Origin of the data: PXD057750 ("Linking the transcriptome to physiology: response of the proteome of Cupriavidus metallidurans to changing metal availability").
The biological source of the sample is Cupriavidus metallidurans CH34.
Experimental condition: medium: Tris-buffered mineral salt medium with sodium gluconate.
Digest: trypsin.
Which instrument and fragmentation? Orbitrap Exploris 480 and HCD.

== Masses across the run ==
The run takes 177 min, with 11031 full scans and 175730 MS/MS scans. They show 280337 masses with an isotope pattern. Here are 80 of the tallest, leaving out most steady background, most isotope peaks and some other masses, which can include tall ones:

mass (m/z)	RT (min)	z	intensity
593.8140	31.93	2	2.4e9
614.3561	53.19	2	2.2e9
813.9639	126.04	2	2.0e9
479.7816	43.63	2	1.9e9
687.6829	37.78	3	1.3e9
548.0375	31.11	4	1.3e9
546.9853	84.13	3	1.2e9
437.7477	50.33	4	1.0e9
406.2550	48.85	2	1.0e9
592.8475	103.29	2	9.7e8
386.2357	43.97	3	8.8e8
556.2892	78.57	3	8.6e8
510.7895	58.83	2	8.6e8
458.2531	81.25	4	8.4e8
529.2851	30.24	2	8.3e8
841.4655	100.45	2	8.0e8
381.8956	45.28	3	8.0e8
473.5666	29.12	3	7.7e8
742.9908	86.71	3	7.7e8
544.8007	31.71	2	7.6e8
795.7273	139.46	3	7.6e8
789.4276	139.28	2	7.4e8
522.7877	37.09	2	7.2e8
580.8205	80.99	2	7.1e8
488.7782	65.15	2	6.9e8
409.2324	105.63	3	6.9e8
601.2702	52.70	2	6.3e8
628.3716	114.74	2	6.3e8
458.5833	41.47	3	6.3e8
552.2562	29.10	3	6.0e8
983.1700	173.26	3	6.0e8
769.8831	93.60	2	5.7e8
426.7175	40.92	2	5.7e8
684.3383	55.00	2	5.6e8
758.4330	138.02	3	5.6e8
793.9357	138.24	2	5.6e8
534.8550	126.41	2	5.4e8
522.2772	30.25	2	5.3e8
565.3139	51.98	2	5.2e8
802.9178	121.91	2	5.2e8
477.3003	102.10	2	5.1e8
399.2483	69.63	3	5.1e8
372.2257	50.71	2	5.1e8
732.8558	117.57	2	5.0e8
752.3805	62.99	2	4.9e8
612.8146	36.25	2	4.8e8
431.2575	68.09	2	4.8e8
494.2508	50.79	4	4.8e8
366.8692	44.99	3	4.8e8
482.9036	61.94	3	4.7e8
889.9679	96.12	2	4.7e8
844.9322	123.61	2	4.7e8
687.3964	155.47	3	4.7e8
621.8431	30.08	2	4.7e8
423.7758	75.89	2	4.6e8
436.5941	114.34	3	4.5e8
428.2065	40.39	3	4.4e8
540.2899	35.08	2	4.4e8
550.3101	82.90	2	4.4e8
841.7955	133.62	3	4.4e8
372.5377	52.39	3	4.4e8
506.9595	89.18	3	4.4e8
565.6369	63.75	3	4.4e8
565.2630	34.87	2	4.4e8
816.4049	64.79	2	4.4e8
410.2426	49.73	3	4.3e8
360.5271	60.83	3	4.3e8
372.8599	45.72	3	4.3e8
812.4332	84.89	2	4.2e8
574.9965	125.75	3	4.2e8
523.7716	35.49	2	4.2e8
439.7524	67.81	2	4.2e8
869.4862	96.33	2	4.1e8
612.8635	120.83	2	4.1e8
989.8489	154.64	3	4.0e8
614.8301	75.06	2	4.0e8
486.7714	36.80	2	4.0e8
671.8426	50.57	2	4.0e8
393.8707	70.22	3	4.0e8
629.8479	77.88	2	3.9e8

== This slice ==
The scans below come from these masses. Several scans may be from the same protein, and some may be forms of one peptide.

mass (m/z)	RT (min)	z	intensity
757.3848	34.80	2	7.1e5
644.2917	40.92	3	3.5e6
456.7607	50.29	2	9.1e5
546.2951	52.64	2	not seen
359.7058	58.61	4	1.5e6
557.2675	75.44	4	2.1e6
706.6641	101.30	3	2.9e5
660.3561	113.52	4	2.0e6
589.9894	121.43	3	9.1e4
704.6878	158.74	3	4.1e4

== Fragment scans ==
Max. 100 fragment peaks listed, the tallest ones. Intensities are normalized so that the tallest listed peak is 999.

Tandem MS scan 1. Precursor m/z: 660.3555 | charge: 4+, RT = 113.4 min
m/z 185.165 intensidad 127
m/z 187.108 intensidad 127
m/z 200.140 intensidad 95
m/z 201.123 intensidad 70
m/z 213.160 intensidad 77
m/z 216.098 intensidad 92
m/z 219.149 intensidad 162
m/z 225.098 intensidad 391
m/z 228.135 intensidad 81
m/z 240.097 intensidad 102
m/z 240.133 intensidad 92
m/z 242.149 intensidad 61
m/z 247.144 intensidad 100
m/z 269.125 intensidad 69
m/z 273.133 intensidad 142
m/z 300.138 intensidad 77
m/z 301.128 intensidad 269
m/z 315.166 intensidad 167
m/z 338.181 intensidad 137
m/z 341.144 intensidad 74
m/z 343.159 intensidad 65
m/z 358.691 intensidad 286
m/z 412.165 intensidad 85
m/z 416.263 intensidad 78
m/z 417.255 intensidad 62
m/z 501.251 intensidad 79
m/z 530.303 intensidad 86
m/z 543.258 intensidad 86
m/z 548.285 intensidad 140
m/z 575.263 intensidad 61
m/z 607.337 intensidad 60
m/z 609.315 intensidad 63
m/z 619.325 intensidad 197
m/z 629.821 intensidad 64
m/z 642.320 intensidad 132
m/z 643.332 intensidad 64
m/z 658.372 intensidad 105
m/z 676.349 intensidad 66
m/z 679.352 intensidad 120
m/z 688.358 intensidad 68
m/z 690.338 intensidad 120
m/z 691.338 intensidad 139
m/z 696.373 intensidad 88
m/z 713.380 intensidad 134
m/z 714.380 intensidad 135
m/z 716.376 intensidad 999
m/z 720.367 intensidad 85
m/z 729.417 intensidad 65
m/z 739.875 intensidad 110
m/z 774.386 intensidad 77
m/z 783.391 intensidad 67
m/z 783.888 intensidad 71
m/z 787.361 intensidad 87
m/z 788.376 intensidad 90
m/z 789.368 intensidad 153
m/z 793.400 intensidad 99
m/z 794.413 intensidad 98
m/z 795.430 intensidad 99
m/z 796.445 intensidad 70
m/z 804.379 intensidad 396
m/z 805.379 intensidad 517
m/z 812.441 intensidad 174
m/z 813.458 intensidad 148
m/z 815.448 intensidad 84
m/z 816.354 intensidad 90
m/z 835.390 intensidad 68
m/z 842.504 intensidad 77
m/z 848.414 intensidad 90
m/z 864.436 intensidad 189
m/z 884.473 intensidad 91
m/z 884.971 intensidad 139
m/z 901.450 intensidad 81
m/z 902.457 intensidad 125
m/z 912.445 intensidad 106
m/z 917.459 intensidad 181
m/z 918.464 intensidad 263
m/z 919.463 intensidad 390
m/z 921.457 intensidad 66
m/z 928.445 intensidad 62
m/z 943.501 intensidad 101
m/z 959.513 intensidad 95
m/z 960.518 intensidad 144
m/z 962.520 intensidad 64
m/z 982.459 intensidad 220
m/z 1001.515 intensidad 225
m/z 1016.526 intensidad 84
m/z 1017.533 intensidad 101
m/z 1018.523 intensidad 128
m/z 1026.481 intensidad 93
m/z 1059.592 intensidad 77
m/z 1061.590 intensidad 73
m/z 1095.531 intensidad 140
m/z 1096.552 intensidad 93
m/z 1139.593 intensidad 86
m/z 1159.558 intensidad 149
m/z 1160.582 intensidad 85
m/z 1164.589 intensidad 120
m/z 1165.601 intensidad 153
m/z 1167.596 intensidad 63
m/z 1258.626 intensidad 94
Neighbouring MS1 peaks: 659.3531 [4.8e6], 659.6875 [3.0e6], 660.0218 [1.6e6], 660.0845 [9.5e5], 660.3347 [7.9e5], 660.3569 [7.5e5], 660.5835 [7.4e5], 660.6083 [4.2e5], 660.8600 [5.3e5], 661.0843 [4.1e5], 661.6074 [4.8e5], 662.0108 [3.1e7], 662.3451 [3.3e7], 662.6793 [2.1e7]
Sequence: SVQQASAAKPSILVVSAHAADFVWR
Probability: 90%
From: 4-oxalmesaconate hydratase (Rmet_4204, Q1LFK5)
Matched peaks: b2 = 187.11; b3 = 315.17; y8^2+ = 501.25; y4 = 607.34; y11^2+ = 629.82; y12^2+ = 679.35; y6 = 793.40; y7 = 864.44; y16^2+ = 884.47; y16^2+ M+1 = 884.97; y8 = 1001.52; b21^2+ = 1016.53; b23^2+ = 1139.59; y10 = 1159.56; y11 = 1258.63
Another precursor seems to contribute: HYEIVFIVHPDQSEQVPAMIER/4 at m/z 660.08, with b2 = 301.13; b4 = 543.26; y4 = 548.29; y5 = 619.33; b5 = 642.32; y6 = 716.38; y7 = 815.45; y8 = 943.50

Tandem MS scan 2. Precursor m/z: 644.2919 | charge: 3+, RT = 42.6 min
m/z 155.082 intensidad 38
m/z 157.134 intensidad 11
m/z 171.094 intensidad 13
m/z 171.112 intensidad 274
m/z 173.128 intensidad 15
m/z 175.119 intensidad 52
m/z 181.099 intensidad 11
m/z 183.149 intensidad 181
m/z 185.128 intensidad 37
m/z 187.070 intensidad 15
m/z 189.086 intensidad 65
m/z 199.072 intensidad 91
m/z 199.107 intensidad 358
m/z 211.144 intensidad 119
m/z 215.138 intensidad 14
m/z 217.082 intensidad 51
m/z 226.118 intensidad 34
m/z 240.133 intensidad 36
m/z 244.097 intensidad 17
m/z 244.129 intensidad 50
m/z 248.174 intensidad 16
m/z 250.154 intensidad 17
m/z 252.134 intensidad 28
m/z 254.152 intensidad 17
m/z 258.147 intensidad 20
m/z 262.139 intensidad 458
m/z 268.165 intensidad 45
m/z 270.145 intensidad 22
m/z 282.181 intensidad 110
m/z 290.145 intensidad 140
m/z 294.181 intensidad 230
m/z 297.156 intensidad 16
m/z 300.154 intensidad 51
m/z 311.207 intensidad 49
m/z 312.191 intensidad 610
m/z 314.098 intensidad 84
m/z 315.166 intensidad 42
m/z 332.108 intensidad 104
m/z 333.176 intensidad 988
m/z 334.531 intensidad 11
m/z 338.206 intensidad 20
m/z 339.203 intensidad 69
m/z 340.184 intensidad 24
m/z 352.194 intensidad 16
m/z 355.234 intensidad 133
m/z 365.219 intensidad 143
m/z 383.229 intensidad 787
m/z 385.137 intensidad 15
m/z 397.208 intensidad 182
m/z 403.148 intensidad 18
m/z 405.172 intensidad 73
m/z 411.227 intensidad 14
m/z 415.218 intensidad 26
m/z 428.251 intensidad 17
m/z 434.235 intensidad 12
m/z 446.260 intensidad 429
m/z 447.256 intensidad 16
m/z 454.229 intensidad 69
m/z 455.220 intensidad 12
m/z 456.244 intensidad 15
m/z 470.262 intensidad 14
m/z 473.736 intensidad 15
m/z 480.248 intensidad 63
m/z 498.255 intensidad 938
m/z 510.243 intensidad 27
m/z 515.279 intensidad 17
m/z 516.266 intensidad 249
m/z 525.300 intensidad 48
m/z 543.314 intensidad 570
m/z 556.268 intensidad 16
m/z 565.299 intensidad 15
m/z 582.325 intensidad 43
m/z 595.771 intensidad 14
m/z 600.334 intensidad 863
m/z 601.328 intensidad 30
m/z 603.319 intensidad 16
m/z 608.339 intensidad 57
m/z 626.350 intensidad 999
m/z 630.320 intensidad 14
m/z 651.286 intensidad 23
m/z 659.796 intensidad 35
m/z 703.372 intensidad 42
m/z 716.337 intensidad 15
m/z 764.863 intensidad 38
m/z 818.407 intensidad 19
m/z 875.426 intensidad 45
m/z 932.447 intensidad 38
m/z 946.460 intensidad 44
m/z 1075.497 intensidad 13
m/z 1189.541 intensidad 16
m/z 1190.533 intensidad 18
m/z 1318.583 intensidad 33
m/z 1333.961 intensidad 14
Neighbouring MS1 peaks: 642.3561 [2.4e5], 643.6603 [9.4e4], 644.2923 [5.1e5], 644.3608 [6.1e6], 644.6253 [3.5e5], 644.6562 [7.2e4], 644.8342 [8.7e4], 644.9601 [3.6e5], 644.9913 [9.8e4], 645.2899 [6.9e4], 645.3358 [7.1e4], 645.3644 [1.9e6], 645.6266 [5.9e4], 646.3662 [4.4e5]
Sequence: no peptide assigned

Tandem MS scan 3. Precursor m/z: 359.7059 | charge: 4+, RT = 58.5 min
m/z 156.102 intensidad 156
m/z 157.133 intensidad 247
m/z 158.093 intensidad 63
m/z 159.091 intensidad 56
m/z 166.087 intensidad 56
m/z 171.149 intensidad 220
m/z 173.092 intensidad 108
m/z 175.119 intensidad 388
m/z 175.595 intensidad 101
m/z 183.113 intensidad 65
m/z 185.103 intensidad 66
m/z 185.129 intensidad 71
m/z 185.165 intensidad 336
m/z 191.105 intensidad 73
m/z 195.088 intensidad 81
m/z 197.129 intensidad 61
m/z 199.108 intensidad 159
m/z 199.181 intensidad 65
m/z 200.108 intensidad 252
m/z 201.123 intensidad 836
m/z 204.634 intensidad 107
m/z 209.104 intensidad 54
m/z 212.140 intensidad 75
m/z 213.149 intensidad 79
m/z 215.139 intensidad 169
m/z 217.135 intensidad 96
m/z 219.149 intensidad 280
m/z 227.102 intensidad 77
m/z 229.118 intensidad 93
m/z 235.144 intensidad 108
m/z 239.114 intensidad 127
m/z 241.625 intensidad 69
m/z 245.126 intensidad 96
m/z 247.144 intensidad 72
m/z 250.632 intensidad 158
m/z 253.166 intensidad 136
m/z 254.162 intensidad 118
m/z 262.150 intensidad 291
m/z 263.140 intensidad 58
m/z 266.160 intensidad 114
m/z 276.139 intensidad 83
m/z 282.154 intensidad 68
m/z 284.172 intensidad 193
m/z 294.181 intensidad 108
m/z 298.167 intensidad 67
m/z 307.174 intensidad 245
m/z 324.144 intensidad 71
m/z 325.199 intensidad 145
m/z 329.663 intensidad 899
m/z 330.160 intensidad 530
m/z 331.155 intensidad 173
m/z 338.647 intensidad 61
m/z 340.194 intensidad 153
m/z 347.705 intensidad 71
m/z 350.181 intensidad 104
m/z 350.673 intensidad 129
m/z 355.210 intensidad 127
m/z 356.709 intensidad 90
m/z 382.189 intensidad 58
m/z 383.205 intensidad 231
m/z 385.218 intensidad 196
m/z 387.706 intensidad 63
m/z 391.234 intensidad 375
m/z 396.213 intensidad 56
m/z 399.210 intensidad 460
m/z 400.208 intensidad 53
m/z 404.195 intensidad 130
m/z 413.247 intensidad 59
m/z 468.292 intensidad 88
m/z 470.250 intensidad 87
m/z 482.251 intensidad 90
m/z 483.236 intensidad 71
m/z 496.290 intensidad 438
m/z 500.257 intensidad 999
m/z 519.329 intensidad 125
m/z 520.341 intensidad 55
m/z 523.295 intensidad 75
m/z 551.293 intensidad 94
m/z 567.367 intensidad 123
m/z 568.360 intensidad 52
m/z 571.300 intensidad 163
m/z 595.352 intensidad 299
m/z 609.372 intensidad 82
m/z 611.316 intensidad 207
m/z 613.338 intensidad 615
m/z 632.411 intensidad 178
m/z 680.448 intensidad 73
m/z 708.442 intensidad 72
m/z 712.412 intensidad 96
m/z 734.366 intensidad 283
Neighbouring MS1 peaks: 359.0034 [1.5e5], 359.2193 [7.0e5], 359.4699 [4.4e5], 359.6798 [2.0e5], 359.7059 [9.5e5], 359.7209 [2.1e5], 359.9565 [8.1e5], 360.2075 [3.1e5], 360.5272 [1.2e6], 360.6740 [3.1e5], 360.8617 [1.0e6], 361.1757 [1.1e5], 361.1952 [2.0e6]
Sequence: DIRPELVLTHSR
Probability: 99%
From: 4-oxalmesaconate hydratase (Rmet_4204, Q1LFK5)
Matched peaks: y1-NH3 = 158.09; y1 = 175.12; y3-H2O^2+ = 191.11; y3^2+ = 200.11; a2 = 201.12; b2 = 229.12; y4-H2O^2+ = 241.63; y2-NH3 = 245.13; y4^2+ = 250.63; y2 = 262.15; y5-H2O^2+ = 298.17; y5^2+ = 307.17; y6-H2O^2+ = 347.71; y6^2+ = 356.71; y3-NH3 = 382.19; internal RPE = 383.21; b3 = 385.22; y3 = 399.21; y7^2+ = 413.25; y4-H2O = 482.25; y4-NH3 = 483.24; internal IRPE = 496.29; y4 = 500.26; y10-H2O^2+ = 595.35; b5 = 611.32; y5 = 613.34; y6 = 712.41

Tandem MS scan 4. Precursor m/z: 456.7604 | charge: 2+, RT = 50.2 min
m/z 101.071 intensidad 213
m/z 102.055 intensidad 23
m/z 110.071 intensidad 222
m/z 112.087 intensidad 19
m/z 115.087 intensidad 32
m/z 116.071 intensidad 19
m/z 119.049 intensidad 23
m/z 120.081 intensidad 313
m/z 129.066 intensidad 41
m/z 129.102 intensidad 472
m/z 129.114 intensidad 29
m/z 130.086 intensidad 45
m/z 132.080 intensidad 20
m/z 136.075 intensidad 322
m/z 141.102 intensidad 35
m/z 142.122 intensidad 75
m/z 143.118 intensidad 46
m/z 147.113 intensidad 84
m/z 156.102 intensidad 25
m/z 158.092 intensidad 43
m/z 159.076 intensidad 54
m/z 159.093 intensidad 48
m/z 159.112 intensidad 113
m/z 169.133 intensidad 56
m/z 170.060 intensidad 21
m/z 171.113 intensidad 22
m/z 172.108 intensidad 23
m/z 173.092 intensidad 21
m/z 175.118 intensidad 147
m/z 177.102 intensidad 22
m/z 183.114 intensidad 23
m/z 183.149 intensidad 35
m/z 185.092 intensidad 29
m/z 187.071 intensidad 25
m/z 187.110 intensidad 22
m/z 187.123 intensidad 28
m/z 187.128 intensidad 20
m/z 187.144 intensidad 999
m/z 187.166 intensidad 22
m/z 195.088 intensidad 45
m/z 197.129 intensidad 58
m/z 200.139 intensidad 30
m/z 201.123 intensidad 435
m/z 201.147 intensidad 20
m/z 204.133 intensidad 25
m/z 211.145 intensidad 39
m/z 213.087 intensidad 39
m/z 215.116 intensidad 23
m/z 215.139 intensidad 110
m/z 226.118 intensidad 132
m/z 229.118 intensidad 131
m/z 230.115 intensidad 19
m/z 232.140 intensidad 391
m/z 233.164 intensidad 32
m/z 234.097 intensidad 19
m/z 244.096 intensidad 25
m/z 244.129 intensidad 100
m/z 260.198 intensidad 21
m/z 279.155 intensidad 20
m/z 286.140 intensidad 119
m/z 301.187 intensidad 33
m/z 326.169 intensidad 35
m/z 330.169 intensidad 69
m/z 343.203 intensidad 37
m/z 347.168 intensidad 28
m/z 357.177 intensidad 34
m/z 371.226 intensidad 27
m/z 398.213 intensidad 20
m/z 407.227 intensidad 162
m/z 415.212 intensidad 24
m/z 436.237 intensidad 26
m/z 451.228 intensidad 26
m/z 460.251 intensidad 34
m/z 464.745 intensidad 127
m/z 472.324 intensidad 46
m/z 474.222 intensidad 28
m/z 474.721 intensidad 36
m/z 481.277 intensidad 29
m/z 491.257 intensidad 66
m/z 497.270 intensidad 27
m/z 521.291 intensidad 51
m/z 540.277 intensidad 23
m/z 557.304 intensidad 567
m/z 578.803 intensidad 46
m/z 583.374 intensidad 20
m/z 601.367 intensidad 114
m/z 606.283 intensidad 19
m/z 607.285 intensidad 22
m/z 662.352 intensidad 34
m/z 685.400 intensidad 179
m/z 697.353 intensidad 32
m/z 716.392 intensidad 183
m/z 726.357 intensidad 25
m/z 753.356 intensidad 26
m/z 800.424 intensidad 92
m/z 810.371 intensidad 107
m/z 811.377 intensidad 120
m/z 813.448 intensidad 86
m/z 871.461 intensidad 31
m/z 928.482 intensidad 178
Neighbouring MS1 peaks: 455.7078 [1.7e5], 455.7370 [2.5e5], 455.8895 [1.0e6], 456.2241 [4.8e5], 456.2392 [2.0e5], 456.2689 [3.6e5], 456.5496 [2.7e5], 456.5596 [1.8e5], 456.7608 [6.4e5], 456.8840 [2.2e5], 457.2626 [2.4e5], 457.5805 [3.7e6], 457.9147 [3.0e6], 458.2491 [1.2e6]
Sequence: VPDEALLR
Probability: 80%
From: 4-oxalmesaconate hydratase (Rmet_4204, Q1LFK5), if the peptide is right
Matched peaks: imm. E = 102.06; imm. R-NH3 = 112.09; imm. R = 129.11; y1-NH3 = 158.09; a2 = 169.13; y1 = 175.12; b2 = 197.13; y5^2+ = 301.19; y7^2+ = 407.23; y4 = 472.32; y5 = 601.37; y6 = 716.39; y7 = 813.45
Another precursor seems to contribute: TIDIGADKPLDGR/3 at m/z 457.58, with b2 = 215.14; y2 = 232.14; b3 = 330.17; y3 = 347.17; y4 = 460.25; y5 = 557.30; y6 = 685.40; y7 = 800.42; y8 = 871.46; y9 = 928.48

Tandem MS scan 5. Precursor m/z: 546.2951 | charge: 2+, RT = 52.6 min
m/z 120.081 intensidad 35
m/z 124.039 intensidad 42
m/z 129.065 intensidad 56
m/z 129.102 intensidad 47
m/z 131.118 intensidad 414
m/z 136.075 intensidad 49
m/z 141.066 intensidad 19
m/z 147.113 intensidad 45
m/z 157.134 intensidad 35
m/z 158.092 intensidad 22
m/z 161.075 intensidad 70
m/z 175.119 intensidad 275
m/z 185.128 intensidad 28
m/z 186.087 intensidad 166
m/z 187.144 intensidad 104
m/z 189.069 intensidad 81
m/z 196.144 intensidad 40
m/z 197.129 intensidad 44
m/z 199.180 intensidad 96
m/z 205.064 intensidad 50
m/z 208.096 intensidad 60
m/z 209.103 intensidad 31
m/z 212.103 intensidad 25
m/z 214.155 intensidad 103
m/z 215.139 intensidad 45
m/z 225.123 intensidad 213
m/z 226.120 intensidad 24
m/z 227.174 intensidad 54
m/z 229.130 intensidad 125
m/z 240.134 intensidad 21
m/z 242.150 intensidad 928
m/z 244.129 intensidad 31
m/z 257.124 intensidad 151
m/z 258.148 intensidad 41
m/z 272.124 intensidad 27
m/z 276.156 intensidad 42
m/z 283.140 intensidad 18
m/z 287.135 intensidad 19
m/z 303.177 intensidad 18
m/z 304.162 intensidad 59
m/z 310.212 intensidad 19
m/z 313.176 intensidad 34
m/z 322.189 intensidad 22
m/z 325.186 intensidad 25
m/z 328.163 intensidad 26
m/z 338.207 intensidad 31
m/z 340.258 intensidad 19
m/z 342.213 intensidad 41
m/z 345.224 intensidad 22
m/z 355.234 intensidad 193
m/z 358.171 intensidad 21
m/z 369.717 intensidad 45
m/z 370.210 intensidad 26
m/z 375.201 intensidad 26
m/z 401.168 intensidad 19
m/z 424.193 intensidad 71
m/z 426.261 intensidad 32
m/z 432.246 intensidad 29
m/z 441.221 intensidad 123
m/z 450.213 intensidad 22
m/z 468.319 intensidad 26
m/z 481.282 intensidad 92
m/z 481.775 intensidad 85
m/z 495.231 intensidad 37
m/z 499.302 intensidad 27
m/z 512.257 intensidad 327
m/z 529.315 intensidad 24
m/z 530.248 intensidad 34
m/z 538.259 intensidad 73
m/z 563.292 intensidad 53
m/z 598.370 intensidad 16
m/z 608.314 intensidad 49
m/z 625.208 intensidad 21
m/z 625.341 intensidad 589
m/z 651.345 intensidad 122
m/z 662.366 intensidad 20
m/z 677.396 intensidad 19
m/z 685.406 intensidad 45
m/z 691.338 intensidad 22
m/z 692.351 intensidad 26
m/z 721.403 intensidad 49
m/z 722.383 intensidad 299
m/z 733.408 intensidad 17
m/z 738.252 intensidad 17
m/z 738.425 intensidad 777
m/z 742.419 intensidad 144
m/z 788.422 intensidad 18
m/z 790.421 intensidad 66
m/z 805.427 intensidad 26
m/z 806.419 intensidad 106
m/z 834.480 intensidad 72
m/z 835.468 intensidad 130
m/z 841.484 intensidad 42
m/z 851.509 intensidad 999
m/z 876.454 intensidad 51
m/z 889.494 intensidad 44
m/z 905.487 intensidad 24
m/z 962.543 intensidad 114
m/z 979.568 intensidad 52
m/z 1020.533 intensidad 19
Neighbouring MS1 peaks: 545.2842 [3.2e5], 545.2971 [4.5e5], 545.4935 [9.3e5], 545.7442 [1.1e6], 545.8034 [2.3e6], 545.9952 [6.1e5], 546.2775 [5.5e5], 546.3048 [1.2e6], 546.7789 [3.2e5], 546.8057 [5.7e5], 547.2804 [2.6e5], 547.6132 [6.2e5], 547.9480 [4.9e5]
Sequence: AGGAIALYAER
Probability: 99%
From: 4-oxalmesaconate hydratase (Rmet_4204, Q1LFK5)
Matched peaks: b2 = 129.07; imm. Y = 136.08; a3 = 158.09; y1 = 175.12; b3 = 186.09; a4 = 229.13; b4 = 257.12; y2-NH3 = 287.14; y2 = 304.16; a5 = 342.21; y3-NH3 = 358.17; b5 = 370.21; y3 = 375.20; y4 = 538.26; y5 = 651.35; y6 = 722.38; b9 = 788.42; y7 = 835.47; y10 = 1020.53

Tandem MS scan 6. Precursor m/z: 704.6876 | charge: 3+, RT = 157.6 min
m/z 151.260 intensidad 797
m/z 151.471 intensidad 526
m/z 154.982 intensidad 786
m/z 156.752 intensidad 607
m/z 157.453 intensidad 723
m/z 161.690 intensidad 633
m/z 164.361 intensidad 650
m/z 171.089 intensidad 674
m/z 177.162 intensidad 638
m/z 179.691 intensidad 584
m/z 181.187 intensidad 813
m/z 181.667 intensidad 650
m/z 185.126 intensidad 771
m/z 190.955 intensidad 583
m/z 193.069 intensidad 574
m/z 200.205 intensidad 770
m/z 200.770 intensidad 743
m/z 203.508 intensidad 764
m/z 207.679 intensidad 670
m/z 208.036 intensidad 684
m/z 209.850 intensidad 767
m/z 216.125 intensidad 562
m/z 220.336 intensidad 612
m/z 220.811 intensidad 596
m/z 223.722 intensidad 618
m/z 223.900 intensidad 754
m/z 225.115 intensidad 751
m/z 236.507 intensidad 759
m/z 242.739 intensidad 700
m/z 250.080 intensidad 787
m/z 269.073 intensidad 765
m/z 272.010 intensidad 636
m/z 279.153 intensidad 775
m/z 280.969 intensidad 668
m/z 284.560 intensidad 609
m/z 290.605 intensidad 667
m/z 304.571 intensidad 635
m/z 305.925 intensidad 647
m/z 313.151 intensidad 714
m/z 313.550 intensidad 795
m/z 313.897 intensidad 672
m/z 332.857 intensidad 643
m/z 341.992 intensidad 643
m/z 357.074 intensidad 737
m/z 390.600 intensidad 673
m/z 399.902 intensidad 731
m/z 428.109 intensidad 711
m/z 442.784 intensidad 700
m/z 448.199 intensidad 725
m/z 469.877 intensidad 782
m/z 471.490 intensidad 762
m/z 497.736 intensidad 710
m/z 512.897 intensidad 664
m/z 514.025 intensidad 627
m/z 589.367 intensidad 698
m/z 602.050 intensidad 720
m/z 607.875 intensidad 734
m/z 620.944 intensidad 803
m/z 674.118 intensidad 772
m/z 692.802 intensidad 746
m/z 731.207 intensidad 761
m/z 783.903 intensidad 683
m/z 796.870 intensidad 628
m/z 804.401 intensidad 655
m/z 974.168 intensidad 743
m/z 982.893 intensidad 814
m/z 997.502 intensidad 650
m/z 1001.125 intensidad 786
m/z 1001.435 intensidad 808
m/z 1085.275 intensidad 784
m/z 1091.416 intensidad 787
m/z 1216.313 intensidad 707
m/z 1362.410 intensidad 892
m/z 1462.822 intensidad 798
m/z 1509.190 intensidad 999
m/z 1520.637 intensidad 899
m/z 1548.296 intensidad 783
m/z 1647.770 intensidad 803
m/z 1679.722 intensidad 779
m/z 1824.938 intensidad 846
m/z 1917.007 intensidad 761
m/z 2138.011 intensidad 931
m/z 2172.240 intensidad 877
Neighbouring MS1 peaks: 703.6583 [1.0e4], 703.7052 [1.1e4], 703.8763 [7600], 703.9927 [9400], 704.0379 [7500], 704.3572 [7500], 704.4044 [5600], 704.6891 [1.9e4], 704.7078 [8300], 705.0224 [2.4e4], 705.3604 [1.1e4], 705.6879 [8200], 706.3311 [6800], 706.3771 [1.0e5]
Sequence: not identified

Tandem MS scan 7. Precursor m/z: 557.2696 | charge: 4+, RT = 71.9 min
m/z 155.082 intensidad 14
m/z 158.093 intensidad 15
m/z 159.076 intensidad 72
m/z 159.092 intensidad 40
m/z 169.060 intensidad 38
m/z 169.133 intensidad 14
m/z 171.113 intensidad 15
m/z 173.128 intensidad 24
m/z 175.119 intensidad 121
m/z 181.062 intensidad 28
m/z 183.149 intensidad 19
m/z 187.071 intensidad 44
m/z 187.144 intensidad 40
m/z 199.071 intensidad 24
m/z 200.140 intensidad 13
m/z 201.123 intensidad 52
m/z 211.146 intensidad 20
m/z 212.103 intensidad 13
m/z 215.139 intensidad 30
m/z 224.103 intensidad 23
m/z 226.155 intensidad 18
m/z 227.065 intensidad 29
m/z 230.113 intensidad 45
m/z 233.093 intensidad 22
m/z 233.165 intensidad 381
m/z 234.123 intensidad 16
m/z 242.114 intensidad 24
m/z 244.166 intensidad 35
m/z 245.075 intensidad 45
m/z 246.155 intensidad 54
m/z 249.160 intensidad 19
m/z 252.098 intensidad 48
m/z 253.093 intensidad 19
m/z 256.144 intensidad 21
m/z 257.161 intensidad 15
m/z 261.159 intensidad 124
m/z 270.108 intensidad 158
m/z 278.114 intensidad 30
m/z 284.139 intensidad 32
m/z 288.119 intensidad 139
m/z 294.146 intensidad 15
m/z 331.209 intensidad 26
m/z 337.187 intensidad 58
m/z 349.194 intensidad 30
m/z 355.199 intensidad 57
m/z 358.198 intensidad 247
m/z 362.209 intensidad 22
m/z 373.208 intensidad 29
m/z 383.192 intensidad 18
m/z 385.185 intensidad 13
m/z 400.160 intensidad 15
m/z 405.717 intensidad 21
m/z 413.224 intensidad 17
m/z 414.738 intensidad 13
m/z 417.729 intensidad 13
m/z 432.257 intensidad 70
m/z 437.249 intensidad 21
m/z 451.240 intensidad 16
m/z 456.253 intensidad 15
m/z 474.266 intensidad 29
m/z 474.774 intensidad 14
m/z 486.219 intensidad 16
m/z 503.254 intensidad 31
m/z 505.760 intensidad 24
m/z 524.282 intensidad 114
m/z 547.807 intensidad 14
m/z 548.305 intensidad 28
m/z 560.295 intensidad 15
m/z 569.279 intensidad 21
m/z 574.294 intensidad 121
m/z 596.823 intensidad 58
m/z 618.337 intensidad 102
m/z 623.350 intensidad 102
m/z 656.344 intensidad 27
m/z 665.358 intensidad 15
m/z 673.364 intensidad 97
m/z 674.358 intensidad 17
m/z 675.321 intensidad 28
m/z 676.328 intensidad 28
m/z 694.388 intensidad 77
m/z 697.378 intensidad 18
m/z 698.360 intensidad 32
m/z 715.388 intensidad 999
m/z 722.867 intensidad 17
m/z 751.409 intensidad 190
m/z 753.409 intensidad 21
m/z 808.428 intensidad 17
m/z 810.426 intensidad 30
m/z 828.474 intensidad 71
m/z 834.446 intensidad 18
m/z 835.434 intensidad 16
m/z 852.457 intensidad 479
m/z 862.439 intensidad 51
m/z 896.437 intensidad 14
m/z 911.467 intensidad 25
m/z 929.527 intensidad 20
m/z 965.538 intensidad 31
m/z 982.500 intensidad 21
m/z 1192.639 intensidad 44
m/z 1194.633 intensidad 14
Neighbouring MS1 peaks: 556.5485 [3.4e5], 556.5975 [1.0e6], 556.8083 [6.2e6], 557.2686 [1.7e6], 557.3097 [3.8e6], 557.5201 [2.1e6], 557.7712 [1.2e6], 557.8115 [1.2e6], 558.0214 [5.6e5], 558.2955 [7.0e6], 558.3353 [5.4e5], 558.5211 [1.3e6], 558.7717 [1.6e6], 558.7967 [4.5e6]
Sequence: EDIYNFDHPLATHVAQEAR
Probability: 99%
From: 4-oxalmesaconate hydratase (Rmet_4204, Q1LFK5)
Matched peaks: y1-NH3 = 158.09; y1 = 175.12; b2-H2O = 227.07; b2 = 245.08; y2 = 246.16; y6^2+ = 337.19; y7^2+ = 405.72; y4 = 503.25; y10^2+ = 548.31; y15^3+ = 569.28; y5 = 574.29; y11^2+ = 596.82; y6-NH3 = 656.34; y12^2+ = 665.36; y6 = 673.36; y13^2+ = 722.87; y7 = 810.43; y8 = 911.47; y9 = 982.50; y11 = 1192.64
Another precursor seems to contribute: FLTGAVSYVR/2 at m/z 556.81, with b2 = 261.16; b3 = 362.21; y3 = 437.25; y4 = 524.28; y5 = 623.35; y6 = 694.39; y7 = 751.41; y8 = 852.46; y9 = 965.54

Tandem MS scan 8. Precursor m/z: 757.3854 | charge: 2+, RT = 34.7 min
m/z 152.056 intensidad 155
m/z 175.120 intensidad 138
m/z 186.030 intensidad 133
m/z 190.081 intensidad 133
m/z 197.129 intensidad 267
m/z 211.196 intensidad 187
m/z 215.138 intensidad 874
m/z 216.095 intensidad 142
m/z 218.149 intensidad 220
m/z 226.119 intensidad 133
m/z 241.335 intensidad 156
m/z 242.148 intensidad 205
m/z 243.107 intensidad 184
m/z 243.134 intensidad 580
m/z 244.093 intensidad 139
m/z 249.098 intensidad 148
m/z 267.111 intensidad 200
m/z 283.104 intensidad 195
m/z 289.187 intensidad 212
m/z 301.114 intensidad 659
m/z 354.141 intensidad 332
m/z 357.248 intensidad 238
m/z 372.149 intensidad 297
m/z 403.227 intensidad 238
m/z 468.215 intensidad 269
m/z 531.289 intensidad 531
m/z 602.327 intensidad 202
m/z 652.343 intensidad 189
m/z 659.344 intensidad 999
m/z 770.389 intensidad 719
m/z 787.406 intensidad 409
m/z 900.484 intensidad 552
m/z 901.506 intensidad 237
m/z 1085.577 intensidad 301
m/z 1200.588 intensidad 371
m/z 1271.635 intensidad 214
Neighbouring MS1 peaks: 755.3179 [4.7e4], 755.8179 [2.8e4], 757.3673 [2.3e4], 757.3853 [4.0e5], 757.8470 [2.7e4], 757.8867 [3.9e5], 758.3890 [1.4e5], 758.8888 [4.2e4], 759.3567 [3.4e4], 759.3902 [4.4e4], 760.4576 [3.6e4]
Sequence: IEGDLMVPQGAEVR
Probability: 40%
From: DNA binding transmembrane protein (Rmet_0412, Q1LRC8), if the peptide is right
Matched peaks: y1 = 175.12; a2 = 215.14; b2 = 243.13; y3 = 403.23; y5 = 531.29; y6 = 659.34; y12 = 1271.64

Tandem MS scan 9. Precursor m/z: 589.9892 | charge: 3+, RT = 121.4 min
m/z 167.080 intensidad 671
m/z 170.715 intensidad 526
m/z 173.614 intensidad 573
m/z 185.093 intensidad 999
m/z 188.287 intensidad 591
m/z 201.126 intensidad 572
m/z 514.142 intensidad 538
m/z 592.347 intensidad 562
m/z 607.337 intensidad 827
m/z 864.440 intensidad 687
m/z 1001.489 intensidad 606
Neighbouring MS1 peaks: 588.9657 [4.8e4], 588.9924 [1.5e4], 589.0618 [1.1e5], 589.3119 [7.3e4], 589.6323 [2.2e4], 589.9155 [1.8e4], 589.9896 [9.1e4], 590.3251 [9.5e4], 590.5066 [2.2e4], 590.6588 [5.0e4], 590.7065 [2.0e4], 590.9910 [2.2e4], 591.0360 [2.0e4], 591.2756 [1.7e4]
Sequence: PSILVVSAHAADFVWR
Probability: 90%
From: 4-oxalmesaconate hydratase (Rmet_4204, Q1LFK5)
Matched peaks: b2-H2O = 167.08; b2 = 185.09; y4 = 607.34; y7 = 864.44; y8 = 1001.49

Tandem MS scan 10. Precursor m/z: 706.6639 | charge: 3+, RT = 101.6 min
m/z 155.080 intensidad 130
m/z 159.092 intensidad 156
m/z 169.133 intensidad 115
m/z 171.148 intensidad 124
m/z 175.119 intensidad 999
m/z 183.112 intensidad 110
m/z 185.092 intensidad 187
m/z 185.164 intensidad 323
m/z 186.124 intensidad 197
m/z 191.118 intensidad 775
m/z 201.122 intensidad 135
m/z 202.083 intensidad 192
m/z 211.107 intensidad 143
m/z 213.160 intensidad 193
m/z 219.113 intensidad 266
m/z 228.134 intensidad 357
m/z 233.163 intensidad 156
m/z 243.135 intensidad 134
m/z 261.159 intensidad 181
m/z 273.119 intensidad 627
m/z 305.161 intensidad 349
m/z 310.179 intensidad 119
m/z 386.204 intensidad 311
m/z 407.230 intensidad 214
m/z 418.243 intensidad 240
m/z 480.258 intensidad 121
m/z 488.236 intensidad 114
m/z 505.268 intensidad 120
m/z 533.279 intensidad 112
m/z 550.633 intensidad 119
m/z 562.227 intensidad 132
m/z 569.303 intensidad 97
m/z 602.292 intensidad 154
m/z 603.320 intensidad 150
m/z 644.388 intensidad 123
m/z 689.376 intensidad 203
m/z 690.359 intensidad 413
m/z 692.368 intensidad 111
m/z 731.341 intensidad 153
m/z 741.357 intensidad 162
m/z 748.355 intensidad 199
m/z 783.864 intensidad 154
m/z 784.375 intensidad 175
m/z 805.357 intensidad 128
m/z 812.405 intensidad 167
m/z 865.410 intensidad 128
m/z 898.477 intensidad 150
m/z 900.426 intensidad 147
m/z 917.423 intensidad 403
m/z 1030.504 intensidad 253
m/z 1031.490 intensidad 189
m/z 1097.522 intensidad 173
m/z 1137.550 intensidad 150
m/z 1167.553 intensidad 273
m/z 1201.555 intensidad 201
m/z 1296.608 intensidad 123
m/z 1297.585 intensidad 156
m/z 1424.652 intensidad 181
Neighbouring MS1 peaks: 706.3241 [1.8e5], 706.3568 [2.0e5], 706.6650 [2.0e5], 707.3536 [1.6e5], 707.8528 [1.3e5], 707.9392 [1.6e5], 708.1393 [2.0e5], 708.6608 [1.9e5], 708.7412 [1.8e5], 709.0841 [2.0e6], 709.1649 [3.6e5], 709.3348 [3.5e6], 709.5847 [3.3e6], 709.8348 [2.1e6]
Sequence: AFTTMAAQEHLWEYYTR
Probability: 99%
From: 4-oxalmesaconate hydratase (Rmet_4204, Q1LFK5)
Matched peaks: imm. W = 159.09; y1 = 175.12; a2 = 191.12; b2 = 219.11; y4 = 602.29; y5 = 731.34; y11^2+ = 748.36; y12^2+ = 783.86; b8-NH3 = 805.36; y6 = 917.42; y7 = 1030.50; y8 = 1167.55; b11 = 1201.56; y9 = 1296.61; y10 = 1424.65

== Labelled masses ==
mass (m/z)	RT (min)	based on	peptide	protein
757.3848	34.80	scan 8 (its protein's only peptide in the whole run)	IEGDLMVPQGAEVR (only a guess)	DNA binding transmembrane protein (Q1LRC8), if the peptide is right (rests on one peptide)
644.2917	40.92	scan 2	unknown	-
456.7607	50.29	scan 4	VPDEALLR (uncertain)	4-oxalmesaconate hydratase (Q1LFK5), if the peptide is right
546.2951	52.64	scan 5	AGGAIALYAER	4-oxalmesaconate hydratase (Q1LFK5)
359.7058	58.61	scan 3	DIRPELVLTHSR	4-oxalmesaconate hydratase (Q1LFK5)
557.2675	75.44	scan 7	EDIYNFDHPLATHVAQEAR	4-oxalmesaconate hydratase (Q1LFK5)
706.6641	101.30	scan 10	AFTTMAAQEHLWEYYTR	4-oxalmesaconate hydratase (Q1LFK5)
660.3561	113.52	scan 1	SVQQASAAKPSILVVSAHAADFVWR	4-oxalmesaconate hydratase (Q1LFK5)
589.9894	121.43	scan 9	PSILVVSAHAADFVWR	4-oxalmesaconate hydratase (Q1LFK5)
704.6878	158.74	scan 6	unknown	-

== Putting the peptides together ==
- Scans 1, 3, 5, 7, 9 and 10: 6 peptides of 4-oxalmesaconate hydratase (Rmet_4204, Q1LFK5). These scans cover residues 2-37, 113-143 and 194-210 of its 245 residues. Scan 4 may belong here too.